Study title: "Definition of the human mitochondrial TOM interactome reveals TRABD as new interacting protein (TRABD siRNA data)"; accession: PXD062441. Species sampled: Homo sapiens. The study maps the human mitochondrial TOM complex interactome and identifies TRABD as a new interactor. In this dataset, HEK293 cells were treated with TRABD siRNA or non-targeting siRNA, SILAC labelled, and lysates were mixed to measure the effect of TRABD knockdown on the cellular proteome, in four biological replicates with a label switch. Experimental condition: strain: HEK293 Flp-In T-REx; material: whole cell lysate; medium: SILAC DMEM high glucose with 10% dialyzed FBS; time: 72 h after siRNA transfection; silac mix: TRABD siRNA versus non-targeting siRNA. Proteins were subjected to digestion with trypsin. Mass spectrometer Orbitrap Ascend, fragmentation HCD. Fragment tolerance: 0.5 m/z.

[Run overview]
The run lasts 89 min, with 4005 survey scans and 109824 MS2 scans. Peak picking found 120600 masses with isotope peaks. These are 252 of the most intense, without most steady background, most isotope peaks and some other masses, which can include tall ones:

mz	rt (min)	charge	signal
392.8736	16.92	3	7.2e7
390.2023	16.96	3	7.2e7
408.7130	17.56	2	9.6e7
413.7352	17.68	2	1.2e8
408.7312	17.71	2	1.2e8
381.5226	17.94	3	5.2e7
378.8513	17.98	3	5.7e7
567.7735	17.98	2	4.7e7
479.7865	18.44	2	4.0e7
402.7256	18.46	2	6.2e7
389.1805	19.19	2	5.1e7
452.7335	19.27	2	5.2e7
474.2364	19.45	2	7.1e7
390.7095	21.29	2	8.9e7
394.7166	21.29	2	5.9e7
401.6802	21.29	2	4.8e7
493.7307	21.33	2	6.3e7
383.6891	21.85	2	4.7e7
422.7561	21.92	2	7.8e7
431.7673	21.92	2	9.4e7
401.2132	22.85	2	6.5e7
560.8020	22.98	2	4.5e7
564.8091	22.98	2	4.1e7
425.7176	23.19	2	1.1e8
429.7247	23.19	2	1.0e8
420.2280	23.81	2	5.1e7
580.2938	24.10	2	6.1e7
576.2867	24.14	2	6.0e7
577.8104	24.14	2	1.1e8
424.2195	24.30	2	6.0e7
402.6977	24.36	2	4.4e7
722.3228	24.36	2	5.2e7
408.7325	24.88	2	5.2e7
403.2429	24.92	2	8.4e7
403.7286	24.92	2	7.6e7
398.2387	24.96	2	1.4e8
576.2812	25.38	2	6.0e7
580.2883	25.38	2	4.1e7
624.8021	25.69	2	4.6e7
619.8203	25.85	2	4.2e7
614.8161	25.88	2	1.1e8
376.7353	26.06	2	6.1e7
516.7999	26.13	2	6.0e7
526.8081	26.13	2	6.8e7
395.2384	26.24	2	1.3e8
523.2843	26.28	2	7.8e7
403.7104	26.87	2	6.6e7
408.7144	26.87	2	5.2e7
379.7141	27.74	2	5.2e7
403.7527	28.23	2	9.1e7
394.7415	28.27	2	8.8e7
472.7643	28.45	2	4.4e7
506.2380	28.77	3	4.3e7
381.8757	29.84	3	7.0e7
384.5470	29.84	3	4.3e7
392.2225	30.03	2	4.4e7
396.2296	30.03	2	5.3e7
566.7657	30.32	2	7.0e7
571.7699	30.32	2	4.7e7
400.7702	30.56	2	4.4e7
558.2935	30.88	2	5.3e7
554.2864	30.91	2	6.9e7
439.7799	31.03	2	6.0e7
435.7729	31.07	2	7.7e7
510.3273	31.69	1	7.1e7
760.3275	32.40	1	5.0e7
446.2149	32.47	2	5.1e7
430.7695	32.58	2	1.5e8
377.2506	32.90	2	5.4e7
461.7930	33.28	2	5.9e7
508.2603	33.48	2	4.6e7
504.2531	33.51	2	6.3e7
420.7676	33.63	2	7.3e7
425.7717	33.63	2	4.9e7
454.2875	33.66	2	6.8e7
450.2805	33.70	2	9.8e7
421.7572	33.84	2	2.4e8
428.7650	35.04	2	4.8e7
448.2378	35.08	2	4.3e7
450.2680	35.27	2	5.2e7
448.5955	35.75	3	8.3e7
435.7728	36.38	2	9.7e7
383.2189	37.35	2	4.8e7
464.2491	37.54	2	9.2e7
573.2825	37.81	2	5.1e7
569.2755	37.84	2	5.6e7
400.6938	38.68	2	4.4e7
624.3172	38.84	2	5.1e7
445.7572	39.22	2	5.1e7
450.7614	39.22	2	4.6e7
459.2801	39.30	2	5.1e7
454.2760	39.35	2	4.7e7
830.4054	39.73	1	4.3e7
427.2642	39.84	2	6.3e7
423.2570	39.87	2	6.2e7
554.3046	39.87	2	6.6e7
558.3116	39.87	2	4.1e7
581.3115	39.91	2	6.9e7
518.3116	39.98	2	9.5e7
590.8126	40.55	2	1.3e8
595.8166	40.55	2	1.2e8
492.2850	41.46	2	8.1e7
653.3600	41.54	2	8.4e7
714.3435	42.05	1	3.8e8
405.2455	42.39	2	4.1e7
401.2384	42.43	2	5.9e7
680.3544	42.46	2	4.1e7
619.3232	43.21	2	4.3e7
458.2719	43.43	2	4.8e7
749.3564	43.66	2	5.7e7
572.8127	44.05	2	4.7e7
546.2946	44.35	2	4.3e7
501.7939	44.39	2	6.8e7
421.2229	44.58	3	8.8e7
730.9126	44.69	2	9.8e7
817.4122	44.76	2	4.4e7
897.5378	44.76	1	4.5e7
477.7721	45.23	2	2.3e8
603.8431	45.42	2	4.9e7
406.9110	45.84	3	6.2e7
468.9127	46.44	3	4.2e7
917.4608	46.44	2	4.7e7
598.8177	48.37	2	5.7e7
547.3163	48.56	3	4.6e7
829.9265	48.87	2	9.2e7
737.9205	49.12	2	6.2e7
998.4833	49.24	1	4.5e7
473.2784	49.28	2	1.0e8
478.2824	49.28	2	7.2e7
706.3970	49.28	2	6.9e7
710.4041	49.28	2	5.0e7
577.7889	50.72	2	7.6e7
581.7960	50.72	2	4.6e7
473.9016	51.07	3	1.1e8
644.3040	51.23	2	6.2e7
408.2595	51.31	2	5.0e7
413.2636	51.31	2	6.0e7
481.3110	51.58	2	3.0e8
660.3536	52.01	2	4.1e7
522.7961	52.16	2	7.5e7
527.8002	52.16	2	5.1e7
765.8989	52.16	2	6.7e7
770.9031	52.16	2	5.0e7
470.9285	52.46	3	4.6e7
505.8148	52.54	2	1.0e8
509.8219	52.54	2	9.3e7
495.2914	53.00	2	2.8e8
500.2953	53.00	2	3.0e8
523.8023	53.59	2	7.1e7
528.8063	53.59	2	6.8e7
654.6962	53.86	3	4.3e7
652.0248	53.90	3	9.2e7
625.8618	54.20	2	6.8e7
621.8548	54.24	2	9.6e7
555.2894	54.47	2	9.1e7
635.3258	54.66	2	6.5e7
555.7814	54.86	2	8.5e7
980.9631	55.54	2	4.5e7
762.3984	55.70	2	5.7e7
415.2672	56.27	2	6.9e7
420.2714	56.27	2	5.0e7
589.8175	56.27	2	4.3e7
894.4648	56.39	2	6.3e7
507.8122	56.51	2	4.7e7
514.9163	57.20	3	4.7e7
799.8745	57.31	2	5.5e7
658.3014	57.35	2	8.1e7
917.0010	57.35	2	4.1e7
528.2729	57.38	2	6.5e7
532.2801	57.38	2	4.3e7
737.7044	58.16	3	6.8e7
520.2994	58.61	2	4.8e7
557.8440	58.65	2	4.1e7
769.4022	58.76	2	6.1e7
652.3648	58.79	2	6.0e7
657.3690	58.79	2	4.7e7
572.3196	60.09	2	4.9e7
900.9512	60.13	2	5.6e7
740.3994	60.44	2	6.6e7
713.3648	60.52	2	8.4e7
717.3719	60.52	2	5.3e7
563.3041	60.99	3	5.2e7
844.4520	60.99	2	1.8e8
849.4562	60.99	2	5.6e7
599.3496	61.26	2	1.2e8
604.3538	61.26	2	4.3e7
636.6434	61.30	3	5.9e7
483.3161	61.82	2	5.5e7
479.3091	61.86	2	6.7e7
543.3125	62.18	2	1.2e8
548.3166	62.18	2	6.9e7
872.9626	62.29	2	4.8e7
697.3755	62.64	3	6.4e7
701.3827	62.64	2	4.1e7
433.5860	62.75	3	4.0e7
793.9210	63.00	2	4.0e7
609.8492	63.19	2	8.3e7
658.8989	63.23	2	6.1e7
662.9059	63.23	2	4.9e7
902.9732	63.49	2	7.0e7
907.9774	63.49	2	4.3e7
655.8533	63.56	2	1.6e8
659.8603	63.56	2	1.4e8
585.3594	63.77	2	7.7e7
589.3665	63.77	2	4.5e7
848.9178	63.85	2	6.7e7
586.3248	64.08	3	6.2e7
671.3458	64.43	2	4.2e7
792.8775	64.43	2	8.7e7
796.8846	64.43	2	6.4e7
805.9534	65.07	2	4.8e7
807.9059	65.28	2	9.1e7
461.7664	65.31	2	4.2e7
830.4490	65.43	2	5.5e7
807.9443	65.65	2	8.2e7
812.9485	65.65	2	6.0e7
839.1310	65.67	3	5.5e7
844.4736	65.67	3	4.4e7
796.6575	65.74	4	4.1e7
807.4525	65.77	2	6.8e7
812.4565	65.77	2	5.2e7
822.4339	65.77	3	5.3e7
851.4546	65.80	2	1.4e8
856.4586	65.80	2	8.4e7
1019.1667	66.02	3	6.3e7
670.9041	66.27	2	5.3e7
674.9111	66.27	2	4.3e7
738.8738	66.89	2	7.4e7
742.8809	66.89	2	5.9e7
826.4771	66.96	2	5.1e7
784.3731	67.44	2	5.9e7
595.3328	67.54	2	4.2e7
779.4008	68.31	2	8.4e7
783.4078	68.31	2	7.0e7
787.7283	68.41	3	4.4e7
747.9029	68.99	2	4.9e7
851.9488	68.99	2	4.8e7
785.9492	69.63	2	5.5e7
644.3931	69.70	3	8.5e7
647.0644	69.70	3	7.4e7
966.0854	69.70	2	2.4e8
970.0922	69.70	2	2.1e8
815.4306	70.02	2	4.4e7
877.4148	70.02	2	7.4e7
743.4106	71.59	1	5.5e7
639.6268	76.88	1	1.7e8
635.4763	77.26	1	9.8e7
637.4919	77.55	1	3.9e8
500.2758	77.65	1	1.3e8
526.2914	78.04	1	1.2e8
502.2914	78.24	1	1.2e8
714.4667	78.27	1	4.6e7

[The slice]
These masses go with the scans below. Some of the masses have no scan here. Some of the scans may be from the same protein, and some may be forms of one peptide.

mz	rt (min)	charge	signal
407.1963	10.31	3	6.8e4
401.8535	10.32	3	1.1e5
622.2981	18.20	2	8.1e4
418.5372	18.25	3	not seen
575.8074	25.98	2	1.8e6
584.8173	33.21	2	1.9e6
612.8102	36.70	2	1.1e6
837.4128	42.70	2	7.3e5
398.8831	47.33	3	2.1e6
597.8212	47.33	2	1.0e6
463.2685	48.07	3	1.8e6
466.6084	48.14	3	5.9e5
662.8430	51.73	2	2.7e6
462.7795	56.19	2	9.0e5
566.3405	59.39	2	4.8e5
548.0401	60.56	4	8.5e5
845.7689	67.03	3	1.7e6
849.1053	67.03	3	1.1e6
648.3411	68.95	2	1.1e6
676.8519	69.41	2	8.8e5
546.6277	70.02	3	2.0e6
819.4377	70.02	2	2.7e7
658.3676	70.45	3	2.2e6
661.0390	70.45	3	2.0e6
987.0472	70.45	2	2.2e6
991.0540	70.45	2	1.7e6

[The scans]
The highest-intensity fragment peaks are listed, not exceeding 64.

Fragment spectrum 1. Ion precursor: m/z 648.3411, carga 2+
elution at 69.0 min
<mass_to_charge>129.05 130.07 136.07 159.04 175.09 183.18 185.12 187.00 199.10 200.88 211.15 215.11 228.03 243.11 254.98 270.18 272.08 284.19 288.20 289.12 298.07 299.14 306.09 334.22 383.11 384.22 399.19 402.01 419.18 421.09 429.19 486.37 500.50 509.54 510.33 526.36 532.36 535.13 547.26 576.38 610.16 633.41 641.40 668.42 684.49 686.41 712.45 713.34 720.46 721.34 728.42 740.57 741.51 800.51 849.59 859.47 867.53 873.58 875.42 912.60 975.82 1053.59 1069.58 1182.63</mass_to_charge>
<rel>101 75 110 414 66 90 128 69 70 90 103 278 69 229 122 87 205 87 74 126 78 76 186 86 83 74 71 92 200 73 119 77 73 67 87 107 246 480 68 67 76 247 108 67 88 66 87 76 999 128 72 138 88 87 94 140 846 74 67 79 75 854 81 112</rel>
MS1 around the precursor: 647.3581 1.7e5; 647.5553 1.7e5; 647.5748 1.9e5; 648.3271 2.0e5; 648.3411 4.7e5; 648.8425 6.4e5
Candidate sequences:
- LEWFSTLFPR [0.99]
Protein: Pre-mRNA-splicing factor 38B (PRPF38B, Q5VTL8)
Peak annotations: 175.09 = y1+; 272.08 = y2+; 419.18 = y3+; 532.36 = y4+; 633.41 = y5+; 720.46 = y6+; 867.53 = y7+; 1053.59 = y8+; 1182.63 = y9+; 243.11 = b2+; 429.19 = b3+; 576.38 = b4+; 859.47 = b7-H2O+; 215.11 = a2+; 159.04 = imm. W; 721.34 = y6+ isotope

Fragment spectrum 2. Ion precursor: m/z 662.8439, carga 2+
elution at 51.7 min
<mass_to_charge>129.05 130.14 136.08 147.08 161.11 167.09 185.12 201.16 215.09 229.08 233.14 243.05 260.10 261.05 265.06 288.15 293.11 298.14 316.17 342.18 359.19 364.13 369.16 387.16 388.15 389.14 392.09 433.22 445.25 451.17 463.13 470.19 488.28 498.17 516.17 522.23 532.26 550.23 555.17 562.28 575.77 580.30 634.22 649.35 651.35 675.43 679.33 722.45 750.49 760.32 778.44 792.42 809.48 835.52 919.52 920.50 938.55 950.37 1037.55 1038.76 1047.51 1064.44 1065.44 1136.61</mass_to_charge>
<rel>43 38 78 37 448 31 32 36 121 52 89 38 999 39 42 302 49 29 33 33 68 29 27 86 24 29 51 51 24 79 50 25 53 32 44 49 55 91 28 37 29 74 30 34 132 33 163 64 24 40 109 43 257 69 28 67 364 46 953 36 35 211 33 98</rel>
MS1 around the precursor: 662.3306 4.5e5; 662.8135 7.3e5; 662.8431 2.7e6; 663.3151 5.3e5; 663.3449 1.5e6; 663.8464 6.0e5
Candidate sequences:
- (+57.02)-MVVESAYEVIK [0.65]
- M(+57.02)VVESAYEVIK [0.20]
The peaks do not settle the modification site.
Protein: L-lactate dehydrogenase B chain (LDHB, P07195)
Peak annotations (best match): 147.08 = y1+; 651.35 = y5+; 722.45 = y6+; 809.48 = y7+; 938.55 = y8+; 1037.55 = y9+; 1136.61 = y10+; 288.15 = b2+; 387.16 = b3+; 516.17 = b4+; 1065.44 = b9+; 129.05 = y1-H2O+; 342.18 = y3-NH3+; 792.42 = y7-NH3+; 920.50 = y8-H2O+; 369.16 = b3-H2O+; 498.17 = b4-H2O+; 1047.51 = b9-H2O+; 161.11 = a1+; 260.10 = a2+ or y2+; 136.08 = imm. Y; 388.15 = b3+ isotope

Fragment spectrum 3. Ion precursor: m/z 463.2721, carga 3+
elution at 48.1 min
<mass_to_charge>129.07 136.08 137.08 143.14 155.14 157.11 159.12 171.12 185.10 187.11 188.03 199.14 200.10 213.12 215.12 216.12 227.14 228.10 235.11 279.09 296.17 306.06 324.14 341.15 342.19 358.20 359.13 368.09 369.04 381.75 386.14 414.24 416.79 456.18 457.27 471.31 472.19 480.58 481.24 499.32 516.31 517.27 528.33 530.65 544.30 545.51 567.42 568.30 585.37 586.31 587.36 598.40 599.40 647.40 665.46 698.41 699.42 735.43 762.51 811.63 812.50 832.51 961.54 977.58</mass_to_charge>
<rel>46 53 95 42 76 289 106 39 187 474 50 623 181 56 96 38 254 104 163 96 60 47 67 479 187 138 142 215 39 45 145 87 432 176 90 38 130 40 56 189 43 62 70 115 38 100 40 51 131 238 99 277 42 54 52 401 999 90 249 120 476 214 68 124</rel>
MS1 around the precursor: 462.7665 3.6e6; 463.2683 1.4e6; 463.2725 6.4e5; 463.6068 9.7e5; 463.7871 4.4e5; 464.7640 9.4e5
Candidate sequences:
- TLIVEPHVIPNR [0.99]
Protein: RNA helicase aquarius (AQR, O60306)
Peak annotations: 386.14 = y3+; 499.32 = y4+; 598.40 = y5+; 735.43 = y6+; 832.51 = y7+; 416.79 = y7++; 961.54 = y8+; 530.65 = y9++; 215.12 = b2+; 157.11 = y1-H2O+; 187.11 = a2+; 528.33 = a5+; 368.09 = y6++ or y3-H2O+; 599.40 = y5+ isotope

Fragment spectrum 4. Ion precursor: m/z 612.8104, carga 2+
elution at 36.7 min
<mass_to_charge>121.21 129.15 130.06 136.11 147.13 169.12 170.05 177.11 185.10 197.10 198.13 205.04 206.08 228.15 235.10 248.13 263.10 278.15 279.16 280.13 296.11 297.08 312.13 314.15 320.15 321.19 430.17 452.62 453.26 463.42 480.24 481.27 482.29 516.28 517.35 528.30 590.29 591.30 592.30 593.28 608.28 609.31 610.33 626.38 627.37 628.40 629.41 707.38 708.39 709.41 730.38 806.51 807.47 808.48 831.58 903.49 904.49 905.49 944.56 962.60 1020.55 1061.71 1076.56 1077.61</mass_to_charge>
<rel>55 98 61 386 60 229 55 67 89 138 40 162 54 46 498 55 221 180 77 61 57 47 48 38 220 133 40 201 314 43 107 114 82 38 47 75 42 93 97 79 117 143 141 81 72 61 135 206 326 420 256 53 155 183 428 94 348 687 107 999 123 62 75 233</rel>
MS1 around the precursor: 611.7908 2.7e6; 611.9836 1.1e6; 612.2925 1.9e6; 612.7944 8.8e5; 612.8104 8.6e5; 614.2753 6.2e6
Candidate sequences:
- YVMTTTTLER(+10.01) [0.99]
Protein: Eukaryotic translation initiation factor 2 subunit 1 (EIF2S1, P05198)
Peak annotations: 185.10 = y1+; 314.15 = y2+; 528.30 = y4+; 629.41 = y5+; 730.38 = y6+; 831.58 = y7+; 962.60 = y8+; 1061.71 = y9+; 263.10 = b2+; 296.11 = y2-H2O+; 944.56 = y8-H2O+; 235.10 = a2+

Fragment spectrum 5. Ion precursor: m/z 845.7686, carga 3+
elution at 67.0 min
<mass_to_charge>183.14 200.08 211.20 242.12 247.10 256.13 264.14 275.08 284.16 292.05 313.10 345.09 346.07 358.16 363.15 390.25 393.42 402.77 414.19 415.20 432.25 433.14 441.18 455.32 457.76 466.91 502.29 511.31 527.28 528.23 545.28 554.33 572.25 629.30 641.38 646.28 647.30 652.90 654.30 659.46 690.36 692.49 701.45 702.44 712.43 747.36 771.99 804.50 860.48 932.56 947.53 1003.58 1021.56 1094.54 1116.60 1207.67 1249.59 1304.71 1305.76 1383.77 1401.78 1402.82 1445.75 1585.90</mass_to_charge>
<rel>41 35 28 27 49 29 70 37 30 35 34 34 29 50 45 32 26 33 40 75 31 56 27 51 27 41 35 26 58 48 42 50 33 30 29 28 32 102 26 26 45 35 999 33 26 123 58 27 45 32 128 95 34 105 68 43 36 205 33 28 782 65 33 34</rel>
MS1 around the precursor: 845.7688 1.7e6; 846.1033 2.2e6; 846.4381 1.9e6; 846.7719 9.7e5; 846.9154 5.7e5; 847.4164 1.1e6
Candidate sequences:
- QYASLTGTQALPPLFSLGYHQSR [0.99]
Protein: Neutral alpha-glucosidase AB (GANAB, Q14697)
Peak annotations: 390.25 = y3+; 527.28 = y4+; 690.36 = y5+; 747.36 = y6+; 860.48 = y7+; 947.53 = y8+; 1094.54 = y9+; 1207.67 = y10+; 1304.71 = y11+; 652.90 = y11++; 1401.78 = y12+; 701.45 = y12++; 1585.90 = y14+; 292.05 = b2+; 363.15 = b3+; 1021.56 = b10+; 1383.77 = y12-H2O+; 345.09 = b3-H2O+; 432.25 = b4-H2O+; 545.28 = b5-H2O+; 646.28 = b6-H2O+; 647.30 = b6-NH3+; 804.50 = b8-H2O+; 932.56 = b9-H2O+; 1003.58 = b10-H2O+; 1116.60 = b11-H2O+; 712.43 = b14-H2O++; 1305.76 = y11+ isotope; 1402.82 = y12+ isotope

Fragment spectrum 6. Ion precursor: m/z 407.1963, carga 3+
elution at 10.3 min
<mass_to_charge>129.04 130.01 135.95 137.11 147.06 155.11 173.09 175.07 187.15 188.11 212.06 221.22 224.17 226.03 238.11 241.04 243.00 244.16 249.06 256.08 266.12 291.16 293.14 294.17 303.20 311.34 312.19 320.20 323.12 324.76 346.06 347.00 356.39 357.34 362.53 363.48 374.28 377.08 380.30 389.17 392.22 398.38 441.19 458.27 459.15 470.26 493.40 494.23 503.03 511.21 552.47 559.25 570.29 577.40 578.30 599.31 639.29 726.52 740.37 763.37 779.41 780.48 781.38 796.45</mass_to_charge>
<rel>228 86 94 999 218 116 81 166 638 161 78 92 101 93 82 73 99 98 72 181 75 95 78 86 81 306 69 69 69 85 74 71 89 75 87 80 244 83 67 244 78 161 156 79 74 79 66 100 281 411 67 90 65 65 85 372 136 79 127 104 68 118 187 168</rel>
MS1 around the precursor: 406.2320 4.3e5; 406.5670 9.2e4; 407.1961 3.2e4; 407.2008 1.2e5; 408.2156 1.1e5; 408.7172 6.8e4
Candidate sequences:
- DGDK(+8.01)PEETQGK(+8.01) [0.70]
Protein: Neutral alpha-glucosidase AB (GANAB, Q14697), if the peptide is right
Peak annotations: 155.11 = y1+; 212.06 = y2+; 441.19 = y4+; 221.22 = y4++; 570.29 = y5+; 796.45 = y7+; 173.09 = b2+; 779.41 = b7+; 137.11 = y1-H2O+; 323.12 = y3-NH3+

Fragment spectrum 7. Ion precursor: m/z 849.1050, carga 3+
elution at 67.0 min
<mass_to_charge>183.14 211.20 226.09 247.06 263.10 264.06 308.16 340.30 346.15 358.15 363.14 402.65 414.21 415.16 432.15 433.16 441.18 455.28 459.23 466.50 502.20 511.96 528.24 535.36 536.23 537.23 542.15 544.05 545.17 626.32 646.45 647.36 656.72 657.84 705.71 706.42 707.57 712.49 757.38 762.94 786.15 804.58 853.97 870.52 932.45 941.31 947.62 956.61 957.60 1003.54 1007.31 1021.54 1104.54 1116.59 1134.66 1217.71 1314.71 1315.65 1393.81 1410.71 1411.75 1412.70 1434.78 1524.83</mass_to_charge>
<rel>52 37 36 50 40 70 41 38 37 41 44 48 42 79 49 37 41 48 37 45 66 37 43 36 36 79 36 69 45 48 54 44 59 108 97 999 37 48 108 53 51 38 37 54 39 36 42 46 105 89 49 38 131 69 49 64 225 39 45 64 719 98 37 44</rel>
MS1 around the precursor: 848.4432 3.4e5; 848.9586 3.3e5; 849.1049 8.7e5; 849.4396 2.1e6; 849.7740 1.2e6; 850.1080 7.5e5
Against scan 5, the neutral mass is about 10.01 Da heavier. Recurring here: scan 5's b3+ and b10+. Moved by the same mass: scan 5's y4+ to 537.23, y6+ to 757.38, y7+ to 870.52, y8+ to 957.60, y9+ to 1104.54.
Candidate sequences:
- QYASLTGTQALPPLFSLGYHQSR(+10.01) [0.99]
Protein: Neutral alpha-glucosidase AB (GANAB, Q14697)
Peak annotations: 537.23 = y4+; 757.38 = y6+; 870.52 = y7+; 957.60 = y8+; 1104.54 = y9+; 1217.71 = y10+; 1314.71 = y11+; 657.84 = y11++; 1411.75 = y12+; 706.42 = y12++; 1524.83 = y13+; 762.94 = y13++; 363.14 = b3+; 1021.54 = b10+; 1134.66 = b11+; 346.15 = b3-NH3+; 432.15 = b4-H2O+; 1003.54 = b10-H2O+; 1116.59 = b11-H2O+; 712.49 = b14-H2O++; 264.06 = a2+; 535.36 = a5+; 1315.65 = y11+ isotope; 1412.70 = y12+ isotope

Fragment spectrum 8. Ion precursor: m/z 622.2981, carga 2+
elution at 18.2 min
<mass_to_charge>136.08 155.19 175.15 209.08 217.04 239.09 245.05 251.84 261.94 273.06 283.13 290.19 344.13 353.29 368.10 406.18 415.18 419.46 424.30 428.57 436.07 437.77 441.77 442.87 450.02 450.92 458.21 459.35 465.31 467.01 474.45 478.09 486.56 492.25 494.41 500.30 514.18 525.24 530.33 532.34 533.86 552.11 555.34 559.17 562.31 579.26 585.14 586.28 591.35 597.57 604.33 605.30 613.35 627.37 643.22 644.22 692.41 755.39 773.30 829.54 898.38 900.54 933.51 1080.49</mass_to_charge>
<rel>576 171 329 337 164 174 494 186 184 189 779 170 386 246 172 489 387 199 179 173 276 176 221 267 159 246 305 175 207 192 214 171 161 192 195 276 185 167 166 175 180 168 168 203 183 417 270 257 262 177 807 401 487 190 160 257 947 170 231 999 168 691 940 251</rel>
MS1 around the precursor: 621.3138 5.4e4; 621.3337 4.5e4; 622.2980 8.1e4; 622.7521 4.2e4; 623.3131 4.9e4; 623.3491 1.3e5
Candidate sequences:
- DEVAHTVTESR [0.99]
Protein: RAC-beta serine/threonine-protein kinase (AKT2, P31751)
Peak annotations: 175.15 = y1+; 492.25 = y4+; 591.35 = y5+; 692.41 = y6+; 829.54 = y7+; 900.54 = y8+; 450.92 = y8++; 500.30 = y9++; 245.05 = b2+; 344.13 = b3+; 415.18 = b4+; 217.04 = a2+; 613.35 = prec-H2O++

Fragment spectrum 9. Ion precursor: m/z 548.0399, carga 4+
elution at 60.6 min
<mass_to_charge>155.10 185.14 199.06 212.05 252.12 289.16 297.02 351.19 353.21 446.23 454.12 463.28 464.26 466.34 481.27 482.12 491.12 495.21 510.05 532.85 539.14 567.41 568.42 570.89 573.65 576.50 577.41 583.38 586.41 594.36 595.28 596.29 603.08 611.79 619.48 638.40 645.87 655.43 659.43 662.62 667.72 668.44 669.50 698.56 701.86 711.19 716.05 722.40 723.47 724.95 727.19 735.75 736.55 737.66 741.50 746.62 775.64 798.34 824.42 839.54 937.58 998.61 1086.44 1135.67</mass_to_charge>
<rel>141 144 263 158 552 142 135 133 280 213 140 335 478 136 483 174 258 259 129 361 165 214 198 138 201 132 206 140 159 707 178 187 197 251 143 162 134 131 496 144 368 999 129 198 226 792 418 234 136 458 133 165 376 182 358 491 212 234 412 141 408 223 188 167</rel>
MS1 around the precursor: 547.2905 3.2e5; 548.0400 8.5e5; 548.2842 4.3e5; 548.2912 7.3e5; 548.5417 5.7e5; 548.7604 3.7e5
Candidate sequences:
- LK(+8.01)GEMMDLQHGSLFLQTPK(+8.01) [0.99]
Protein: L-lactate dehydrogenase B chain (LDHB, P07195)
Peak annotations: 155.10 = y1+; 252.12 = y2+; 353.21 = y3+; 481.27 = y4+; 594.36 = y5+; 741.50 = y6+; 998.61 = y9+; 1135.67 = y10+; 746.62 = y13++; 567.41 = b5+; 596.29 = b10++; 668.44 = b12++; 724.95 = b13++; 798.34 = b14++; 532.85 = b14+++; 289.16 = b3-H2O+; 659.43 = b12-H2O++; 716.05 = b13-H2O++; 482.12 = y4+ isotope; 595.28 = y5+ isotope

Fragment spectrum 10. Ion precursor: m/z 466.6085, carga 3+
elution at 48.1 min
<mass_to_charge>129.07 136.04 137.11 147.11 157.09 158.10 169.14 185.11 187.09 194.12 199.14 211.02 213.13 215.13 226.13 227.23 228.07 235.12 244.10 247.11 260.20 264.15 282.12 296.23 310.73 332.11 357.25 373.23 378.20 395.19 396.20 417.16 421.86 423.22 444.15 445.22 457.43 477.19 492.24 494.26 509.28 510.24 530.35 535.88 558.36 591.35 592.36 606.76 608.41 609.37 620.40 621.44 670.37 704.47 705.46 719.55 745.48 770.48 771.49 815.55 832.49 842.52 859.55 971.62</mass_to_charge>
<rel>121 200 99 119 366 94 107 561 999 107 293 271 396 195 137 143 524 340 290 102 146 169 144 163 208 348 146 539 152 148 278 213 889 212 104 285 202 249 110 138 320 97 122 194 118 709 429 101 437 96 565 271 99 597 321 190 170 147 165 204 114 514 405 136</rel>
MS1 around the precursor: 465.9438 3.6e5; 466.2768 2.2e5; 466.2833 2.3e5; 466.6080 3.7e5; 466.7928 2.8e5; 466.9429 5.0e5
Against scan 3, this peptide measures about 10.01 Da heavier. Recurring here: that scan's b2+. Shifted by that mass: scan 3's y3+ to 396.20, y4+ to 509.28, y5+ to 608.41, y6+ to 745.48, y7+ to 842.52.
Candidate sequences:
- TLIVEPHVIPNR(+10.01) [0.99]
Protein: RNA helicase aquarius (AQR, O60306)
Peak annotations: 185.11 = y1+; 396.20 = y3+; 509.28 = y4+; 608.41 = y5+; 745.48 = y6+; 373.23 = y6++; 842.52 = y7+; 421.86 = y7++; 971.62 = y8+; 535.88 = y9++; 215.13 = b2+; 445.22 = b8++; 282.12 = y2-NH3+; 378.20 = y3-H2O+; 492.24 = y4-NH3+; 591.35 = y5-NH3+; 187.09 = a2+; 510.24 = y4+ isotope; 609.37 = y5+ isotope

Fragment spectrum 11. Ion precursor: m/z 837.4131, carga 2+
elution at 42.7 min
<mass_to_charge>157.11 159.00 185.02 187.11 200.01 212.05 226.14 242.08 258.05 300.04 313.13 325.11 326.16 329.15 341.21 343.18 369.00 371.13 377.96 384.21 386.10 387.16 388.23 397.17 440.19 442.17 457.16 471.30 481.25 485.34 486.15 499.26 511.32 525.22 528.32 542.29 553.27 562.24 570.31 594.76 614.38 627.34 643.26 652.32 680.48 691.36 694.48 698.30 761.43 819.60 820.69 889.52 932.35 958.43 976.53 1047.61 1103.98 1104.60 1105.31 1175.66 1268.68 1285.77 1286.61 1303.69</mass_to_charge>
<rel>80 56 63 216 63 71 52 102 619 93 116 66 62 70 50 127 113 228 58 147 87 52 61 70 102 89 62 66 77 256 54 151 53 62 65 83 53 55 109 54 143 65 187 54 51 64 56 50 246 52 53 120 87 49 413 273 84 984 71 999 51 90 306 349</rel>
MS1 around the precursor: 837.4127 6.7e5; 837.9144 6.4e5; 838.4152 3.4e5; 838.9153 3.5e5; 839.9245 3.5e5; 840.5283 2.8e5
Candidate sequences:
- ADALQAGASQFETSAAK(+8.01) [0.99]
Protein: Vesicle-associated membrane protein 3 (VAMP3, Q15836) (or a close relative)
Peak annotations: 226.14 = y2+; 384.21 = y4+; 485.34 = y5+; 614.38 = y6+; 761.43 = y7+; 889.52 = y8+; 976.53 = y9+; 1047.61 = y10+; 1104.60 = y11+; 1175.66 = y12+; 1303.69 = y13+; 652.32 = y13++; 187.11 = b2+; 258.05 = b3+; 371.13 = b4+; 499.26 = b5+; 570.31 = b6+; 627.34 = b7+; 698.30 = b8+; 958.43 = y9-H2O+; 1286.61 = y13-NH3+; 481.25 = b5-H2O+; 553.27 = b6-NH3+; 680.48 = b8-H2O+; 343.18 = a4+; 471.30 = a5+; 542.29 = a6+; 486.15 = y5+ isotope

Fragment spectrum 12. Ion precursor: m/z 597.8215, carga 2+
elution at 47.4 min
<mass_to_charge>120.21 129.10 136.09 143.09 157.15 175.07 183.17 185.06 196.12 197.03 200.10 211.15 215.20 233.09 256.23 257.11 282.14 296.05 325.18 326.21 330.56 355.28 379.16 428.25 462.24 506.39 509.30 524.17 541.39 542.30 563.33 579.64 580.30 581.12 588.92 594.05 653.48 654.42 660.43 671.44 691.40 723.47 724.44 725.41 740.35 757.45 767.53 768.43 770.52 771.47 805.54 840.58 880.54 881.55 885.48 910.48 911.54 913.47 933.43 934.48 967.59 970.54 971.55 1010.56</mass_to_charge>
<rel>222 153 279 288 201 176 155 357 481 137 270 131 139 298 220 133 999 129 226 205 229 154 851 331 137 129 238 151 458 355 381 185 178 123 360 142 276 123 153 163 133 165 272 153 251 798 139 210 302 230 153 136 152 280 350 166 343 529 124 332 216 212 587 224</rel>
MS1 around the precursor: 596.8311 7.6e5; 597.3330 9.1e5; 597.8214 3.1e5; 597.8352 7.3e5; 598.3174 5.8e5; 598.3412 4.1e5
Candidate sequences:
- FR(+10.01)IDELEPR(+10.01) [0.99]
Protein: Neutral alpha-glucosidase AB (GANAB, Q14697)
Peak annotations: 185.06 = y1+; 282.14 = y2+; 768.43 = y6+; 881.55 = y7+; 671.44 = b5+; 913.47 = b7+; 1010.56 = b8+; 296.05 = b2-H2O+; 524.17 = y4+ or b4-H2O+; 653.48 = y5+ or b5-H2O+; 588.92 = prec-H2O++

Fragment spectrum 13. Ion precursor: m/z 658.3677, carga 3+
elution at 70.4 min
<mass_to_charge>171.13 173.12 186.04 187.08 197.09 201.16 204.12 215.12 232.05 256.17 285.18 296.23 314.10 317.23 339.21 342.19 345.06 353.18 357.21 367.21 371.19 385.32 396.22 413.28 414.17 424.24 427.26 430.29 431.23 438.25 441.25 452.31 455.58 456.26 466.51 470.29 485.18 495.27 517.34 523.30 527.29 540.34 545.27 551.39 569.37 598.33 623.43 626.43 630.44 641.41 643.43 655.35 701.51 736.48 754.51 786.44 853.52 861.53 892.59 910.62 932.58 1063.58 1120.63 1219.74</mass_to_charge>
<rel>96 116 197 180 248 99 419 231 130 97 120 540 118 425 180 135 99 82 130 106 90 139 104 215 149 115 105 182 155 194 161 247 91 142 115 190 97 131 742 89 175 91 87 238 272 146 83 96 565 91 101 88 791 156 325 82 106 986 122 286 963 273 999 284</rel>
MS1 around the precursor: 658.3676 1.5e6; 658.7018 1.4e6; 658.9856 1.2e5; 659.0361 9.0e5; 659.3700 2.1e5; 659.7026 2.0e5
Candidate sequences:
- ITVVGVGQVGMAC(+57.02)AISILGK [0.99]
Protein: L-lactate dehydrogenase B chain (LDHB, P07195)
Peak annotations: 204.12 = y2+; 317.23 = y3+; 430.29 = y4+; 517.34 = y5+; 630.44 = y6+; 701.51 = y7+; 861.53 = y8+; 932.58 = y9+; 1063.58 = y10+; 1120.63 = y11+; 1219.74 = y12+; 215.12 = b2+; 413.28 = b4+; 470.29 = b5+; 569.37 = b6+; 626.43 = b7+; 754.51 = b8+; 853.52 = b9+; 910.62 = b10+; 456.26 = b10++; 296.23 = b3-H2O+; 452.31 = b5-H2O+; 551.39 = b6-H2O+; 736.48 = b8-H2O+; 892.59 = b10-H2O+; 385.32 = a4+

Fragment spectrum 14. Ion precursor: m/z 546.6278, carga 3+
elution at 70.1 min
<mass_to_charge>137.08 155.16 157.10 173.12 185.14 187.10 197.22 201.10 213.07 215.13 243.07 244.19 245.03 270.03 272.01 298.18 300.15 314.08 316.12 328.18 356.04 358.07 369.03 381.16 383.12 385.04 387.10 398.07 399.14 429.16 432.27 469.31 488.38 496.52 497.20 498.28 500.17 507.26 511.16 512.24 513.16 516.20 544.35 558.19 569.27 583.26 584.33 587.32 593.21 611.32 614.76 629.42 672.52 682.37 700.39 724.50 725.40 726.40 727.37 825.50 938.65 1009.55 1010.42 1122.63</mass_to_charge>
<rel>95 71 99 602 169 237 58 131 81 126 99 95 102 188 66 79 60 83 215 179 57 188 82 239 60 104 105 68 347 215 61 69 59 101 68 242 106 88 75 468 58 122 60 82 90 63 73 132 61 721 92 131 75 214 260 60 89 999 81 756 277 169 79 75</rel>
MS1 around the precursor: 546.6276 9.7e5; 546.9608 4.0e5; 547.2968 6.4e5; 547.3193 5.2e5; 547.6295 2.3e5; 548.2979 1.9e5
Candidate sequences:
- SLADELALVDVLEDK(+8.01) [0.95]
Protein: L-lactate dehydrogenase B chain (LDHB, P07195)
Peak annotations: 155.16 = y1+; 270.03 = y2+; 399.14 = y3+; 512.24 = y4+; 611.32 = y5+; 726.40 = y6+; 825.50 = y7+; 938.65 = y8+; 1009.55 = y9+; 1122.63 = y10+; 201.10 = b2+; 272.01 = b3+; 387.10 = b4+; 516.20 = b5+; 629.42 = b6+; 700.39 = b7+; 137.08 = y1-H2O+; 381.16 = y3-H2O+; 498.28 = b5-H2O+; 682.37 = b7-H2O+; 173.12 = a2+; 513.16 = y4+ isotope; 727.37 = y6+ isotope; 1010.42 = y9+ isotope

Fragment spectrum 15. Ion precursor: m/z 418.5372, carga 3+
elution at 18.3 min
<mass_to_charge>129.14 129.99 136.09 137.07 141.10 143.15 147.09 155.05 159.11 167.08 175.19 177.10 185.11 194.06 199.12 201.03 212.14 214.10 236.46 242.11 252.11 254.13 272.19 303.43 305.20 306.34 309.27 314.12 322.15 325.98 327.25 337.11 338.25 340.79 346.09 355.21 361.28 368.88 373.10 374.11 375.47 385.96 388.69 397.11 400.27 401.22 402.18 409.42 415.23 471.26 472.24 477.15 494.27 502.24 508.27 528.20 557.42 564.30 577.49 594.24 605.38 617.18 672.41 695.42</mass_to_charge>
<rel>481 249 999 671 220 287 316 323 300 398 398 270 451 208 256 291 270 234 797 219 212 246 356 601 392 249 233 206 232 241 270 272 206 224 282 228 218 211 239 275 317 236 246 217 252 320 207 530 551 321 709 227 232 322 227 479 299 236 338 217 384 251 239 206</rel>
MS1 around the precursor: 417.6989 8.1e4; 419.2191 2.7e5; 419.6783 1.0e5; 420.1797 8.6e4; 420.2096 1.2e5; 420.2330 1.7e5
Relative to scan 8, this peptide measures about 10.01 Da heavier. The peaks in common include scan 8's b4+. Shifted by that mass: that scan's y1+ to 185.11, y4+ to 502.24.
Candidate sequences:
- DEVAHTVTESR(+10.01) [0.95]
Protein: RAC-beta serine/threonine-protein kinase (AKT2, P31751)
Peak annotations: 185.11 = y1+; 272.19 = y2+; 401.22 = y3+; 502.24 = y4+; 415.23 = b4+; 327.25 = b6++; 254.13 = y2-H2O+

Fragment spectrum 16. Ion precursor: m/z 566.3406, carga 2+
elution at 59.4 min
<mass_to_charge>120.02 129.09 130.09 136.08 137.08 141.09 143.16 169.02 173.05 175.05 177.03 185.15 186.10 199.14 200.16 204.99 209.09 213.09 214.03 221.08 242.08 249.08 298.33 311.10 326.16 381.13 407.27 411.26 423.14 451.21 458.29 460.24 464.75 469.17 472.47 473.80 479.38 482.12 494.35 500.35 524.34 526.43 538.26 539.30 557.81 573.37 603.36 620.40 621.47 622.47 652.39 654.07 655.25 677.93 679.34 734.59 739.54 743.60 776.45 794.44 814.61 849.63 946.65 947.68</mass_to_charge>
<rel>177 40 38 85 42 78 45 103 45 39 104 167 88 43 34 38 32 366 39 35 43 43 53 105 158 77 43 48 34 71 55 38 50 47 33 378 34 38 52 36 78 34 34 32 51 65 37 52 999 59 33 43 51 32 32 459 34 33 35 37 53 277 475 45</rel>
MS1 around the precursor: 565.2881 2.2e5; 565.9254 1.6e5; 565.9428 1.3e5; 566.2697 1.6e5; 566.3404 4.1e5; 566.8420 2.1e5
Candidate sequences:
- ANPDLPILIR(+10.01) [0.99]
Protein: NADH dehydrogenase [ubiquinone] 1 alpha subcomplex subunit 2 (NDUFA2, O43678)
Peak annotations: 185.15 = y1+; 298.33 = y2+; 411.26 = y3+; 524.34 = y4+; 621.47 = y5+; 311.10 = y5++; 734.59 = y6+; 849.63 = y7+; 946.65 = y8+; 473.80 = y8++; 186.10 = b2+; 169.02 = b2-NH3+; 381.13 = b4-NH3+; 494.35 = b5-NH3+; 622.47 = y5+ isotope

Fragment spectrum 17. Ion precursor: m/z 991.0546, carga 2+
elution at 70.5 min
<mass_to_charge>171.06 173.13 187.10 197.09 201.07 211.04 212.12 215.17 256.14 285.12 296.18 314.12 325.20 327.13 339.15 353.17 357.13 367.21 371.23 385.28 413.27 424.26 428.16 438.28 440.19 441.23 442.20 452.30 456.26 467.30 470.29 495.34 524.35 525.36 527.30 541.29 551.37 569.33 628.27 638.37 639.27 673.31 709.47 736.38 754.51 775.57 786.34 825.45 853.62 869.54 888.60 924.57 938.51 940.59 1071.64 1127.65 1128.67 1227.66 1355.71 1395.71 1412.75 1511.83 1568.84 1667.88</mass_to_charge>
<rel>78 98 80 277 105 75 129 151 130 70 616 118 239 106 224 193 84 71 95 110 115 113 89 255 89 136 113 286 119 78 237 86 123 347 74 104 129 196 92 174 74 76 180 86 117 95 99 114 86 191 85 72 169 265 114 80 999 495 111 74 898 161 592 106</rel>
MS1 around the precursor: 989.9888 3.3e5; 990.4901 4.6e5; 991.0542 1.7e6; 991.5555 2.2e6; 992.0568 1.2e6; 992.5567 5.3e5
Relative to scan 13, the neutral mass is about 8.01 Da heavier. The peaks in common include scan 13's b2+, b4+, b5+, b6+, b8+ and b9+. Moved by the same mass: scan 13's y2+ to 212.12, y3+ to 325.20, y4+ to 438.28, y5+ to 525.36, y6+ to 638.37.
Candidate sequences:
- ITVVGVGQVGMAC(+57.02)AISILGK(+8.01) [0.99]
Protein: L-lactate dehydrogenase B chain (LDHB, P07195)
Peak annotations: 212.12 = y2+; 325.20 = y3+; 438.28 = y4+; 525.36 = y5+; 638.37 = y6+; 709.47 = y7+; 869.54 = y8+; 940.59 = y9+; 1071.64 = y10+; 1128.67 = y11+; 1227.66 = y12+; 1355.71 = y13+; 1412.75 = y14+; 1511.83 = y15+; 1568.84 = y16+; 1667.88 = y17+; 215.17 = b2+; 314.12 = b3+; 413.27 = b4+; 470.29 = b5+; 569.33 = b6+; 754.51 = b8+; 853.62 = b9+; 527.30 = y10-H2O++; 1395.71 = y14-NH3+; 197.09 = b2-H2O+; 296.18 = b3-H2O+; 452.30 = b5-H2O+; 551.37 = b6-H2O+; 736.38 = b8-H2O+; 187.10 = a2+; 385.28 = a4+; 541.29 = a6+; 825.45 = a9+ or y17-H2O++; 639.27 = y6+ isotope

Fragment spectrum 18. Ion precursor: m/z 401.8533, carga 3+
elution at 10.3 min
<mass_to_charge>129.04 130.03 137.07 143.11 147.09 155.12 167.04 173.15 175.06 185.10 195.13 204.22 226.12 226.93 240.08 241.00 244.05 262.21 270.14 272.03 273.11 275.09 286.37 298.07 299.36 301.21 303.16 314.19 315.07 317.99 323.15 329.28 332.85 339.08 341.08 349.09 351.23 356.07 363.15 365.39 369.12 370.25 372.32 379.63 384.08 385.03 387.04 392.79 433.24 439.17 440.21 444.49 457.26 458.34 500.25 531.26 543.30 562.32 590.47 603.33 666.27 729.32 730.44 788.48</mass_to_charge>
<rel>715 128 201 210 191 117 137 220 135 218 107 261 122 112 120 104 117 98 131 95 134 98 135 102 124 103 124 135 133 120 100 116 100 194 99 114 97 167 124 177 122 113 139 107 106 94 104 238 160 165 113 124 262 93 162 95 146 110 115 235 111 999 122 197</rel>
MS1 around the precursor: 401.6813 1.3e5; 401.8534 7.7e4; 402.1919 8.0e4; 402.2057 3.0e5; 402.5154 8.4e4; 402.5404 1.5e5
Candidate sequences:
- DGDKPEETQGK [0.99]
Protein: Neutral alpha-glucosidase AB (GANAB, Q14697)
Peak annotations: 147.09 = y1+; 204.22 = y2+; 433.24 = y4+; 562.32 = y5+; 788.48 = y7+; 173.15 = b2+; 129.04 = y1-H2O+; 155.12 = b2-H2O+; 270.14 = b3-H2O+

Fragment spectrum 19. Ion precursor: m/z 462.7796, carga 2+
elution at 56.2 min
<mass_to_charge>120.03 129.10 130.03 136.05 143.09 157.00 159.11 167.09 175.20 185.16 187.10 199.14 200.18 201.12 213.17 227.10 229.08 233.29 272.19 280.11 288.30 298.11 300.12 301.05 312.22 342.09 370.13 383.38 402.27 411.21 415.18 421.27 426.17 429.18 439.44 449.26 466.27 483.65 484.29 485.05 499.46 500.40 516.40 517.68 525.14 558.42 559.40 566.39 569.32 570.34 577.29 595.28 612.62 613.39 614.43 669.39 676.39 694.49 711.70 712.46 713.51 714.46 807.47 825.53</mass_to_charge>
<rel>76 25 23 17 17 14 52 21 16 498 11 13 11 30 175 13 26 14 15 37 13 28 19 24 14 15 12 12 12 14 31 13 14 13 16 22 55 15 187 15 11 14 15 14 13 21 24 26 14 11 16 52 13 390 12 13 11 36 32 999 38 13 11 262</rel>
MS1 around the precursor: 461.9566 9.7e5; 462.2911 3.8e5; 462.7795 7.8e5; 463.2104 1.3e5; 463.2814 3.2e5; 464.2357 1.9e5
Candidate sequences:
- VLVEWLR(+10.01) [0.99]
Protein: Protein farnesyltransferase/geranylgeranyltransferase type-1 subunit alpha (FNTA, P49354)
Peak annotations: 484.29 = y3+; 613.39 = y4+; 712.46 = y5+; 825.53 = y6+; 213.17 = b2+; 167.09 = y1-H2O+; 466.27 = y3-H2O+; 595.28 = y4-H2O+; 694.49 = y5-H2O+; 185.16 = y1+ or a2+; 159.11 = imm. W; 614.43 = y4+ isotope; 713.51 = y5+ isotope

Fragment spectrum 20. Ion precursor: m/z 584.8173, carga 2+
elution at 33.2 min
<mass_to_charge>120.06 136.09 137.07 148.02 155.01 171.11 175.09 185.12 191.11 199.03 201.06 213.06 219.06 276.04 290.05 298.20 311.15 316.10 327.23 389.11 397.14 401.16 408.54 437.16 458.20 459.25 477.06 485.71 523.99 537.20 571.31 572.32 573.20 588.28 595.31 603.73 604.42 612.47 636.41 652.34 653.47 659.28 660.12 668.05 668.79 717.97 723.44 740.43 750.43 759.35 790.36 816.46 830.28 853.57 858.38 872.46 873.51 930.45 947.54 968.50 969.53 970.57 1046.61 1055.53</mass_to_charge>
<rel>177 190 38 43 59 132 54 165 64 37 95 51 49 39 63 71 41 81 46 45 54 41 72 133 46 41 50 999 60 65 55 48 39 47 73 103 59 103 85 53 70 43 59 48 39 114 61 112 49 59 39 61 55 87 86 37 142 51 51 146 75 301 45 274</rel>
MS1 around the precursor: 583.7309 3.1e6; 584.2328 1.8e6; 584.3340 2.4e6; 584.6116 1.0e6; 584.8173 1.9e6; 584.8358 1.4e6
Candidate sequences:
- ISDIQSQLEK(+8.01) [0.99]
Protein: ATP-dependent RNA helicase DDX18 (DDX18, Q9NVP1)
Peak annotations: 155.01 = y1+; 397.14 = y3+; 612.47 = y5+; 740.43 = y6+; 853.57 = y7+; 968.50 = y8+; 1055.53 = y9+; 201.06 = b2+; 316.10 = b3+; 595.31 = y5-NH3+; 723.44 = y6-NH3+; 401.16 = a4+; 969.53 = y8+ isotope

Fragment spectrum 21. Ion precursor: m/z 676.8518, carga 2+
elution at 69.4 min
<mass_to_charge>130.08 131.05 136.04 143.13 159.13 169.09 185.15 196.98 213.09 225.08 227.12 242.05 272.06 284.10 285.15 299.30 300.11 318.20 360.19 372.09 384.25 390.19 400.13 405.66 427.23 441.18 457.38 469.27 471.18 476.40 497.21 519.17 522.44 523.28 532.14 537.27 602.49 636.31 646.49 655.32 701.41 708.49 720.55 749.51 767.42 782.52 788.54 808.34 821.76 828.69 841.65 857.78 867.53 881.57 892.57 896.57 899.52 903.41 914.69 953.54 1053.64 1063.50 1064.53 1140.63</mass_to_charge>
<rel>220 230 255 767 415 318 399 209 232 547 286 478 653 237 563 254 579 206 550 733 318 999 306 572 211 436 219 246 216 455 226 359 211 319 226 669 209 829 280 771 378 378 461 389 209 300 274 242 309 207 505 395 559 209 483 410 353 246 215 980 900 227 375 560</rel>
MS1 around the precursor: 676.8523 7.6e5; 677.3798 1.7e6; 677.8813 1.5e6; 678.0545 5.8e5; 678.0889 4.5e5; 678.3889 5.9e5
Candidate sequences:
- (+57.02)-LEWFSTLFPR [0.50]
- LE(+57.02)WFSTLFPR [0.10]
The peaks do not settle the modification site.
Protein: Pre-mRNA-splicing factor 38B (PRPF38B, Q5VTL8), if the peptide is right
Peak annotations (best match): 532.14 = y4+; 720.55 = y6+; 867.53 = y7+; 1053.64 = y8+; 300.11 = b2+; 1063.50 = b8-H2O+; 143.13 = a1+; 272.06 = y2+ or a2+; 159.13 = imm. W

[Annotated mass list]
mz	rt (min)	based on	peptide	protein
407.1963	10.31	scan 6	DGDK(+8.01)PEETQGK(+8.01) (uncertain)	GANAB, if the peptide is right
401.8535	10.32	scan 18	DGDKPEETQGK	GANAB
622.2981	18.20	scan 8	DEVAHTVTESR	AKT2
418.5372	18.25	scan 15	DEVAHTVTESR(+10.01)	AKT2
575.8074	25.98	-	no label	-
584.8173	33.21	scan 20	ISDIQSQLEK(+8.01)	DDX18
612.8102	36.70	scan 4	YVMTTTTLER(+10.01)	EIF2S1
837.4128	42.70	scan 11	ADALQAGASQFETSAAK(+8.01)	VAMP3 (or a close relative)
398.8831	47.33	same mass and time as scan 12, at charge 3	FR(+10.01)IDELEPR(+10.01)	GANAB
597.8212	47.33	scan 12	FR(+10.01)IDELEPR(+10.01)	GANAB
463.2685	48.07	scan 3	TLIVEPHVIPNR	AQR
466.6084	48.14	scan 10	TLIVEPHVIPNR(+10.01)	AQR
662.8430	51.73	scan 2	(+57.02)-MVVESAYEVIK (site uncertain)	LDHB
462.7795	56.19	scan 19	VLVEWLR(+10.01)	FNTA
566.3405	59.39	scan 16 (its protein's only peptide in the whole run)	ANPDLPILIR(+10.01)	NDUFA2 (rests on one peptide)
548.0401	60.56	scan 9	LK(+8.01)GEMMDLQHGSLFLQTPK(+8.01)	LDHB
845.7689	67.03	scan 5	QYASLTGTQALPPLFSLGYHQSR	GANAB
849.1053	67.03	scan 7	QYASLTGTQALPPLFSLGYHQSR(+10.01)	GANAB
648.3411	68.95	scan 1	LEWFSTLFPR	PRPF38B
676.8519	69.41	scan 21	(+57.02)-LEWFSTLFPR (only a guess)	PRPF38B, if the peptide is right
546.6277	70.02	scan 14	SLADELALVDVLEDK(+8.01)	LDHB
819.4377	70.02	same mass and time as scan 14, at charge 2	SLADELALVDVLEDK(+8.01)	LDHB
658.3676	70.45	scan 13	ITVVGVGQVGMAC(+57.02)AISILGK	LDHB
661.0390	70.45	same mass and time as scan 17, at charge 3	ITVVGVGQVGMAC(+57.02)AISILGK(+8.01)	LDHB
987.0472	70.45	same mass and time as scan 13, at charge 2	ITVVGVGQVGMAC(+57.02)AISILGK	LDHB
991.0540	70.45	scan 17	ITVVGVGQVGMAC(+57.02)AISILGK(+8.01)	LDHB

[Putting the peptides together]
- Scans 2, 9, 13, 14 and 17: 4 peptides of L-lactate dehydrogenase B chain (LDHB, P07195). These scans cover residues 24-77 and 234-244 of its 334 residues.
- Scans 5, 7, 12 and 18: 3 peptides of Neutral alpha-glucosidase AB (GANAB, Q14697). These scans cover residues 101-109, 207-217 and 378-400 of its 944 residues. Scan 6 may belong here too.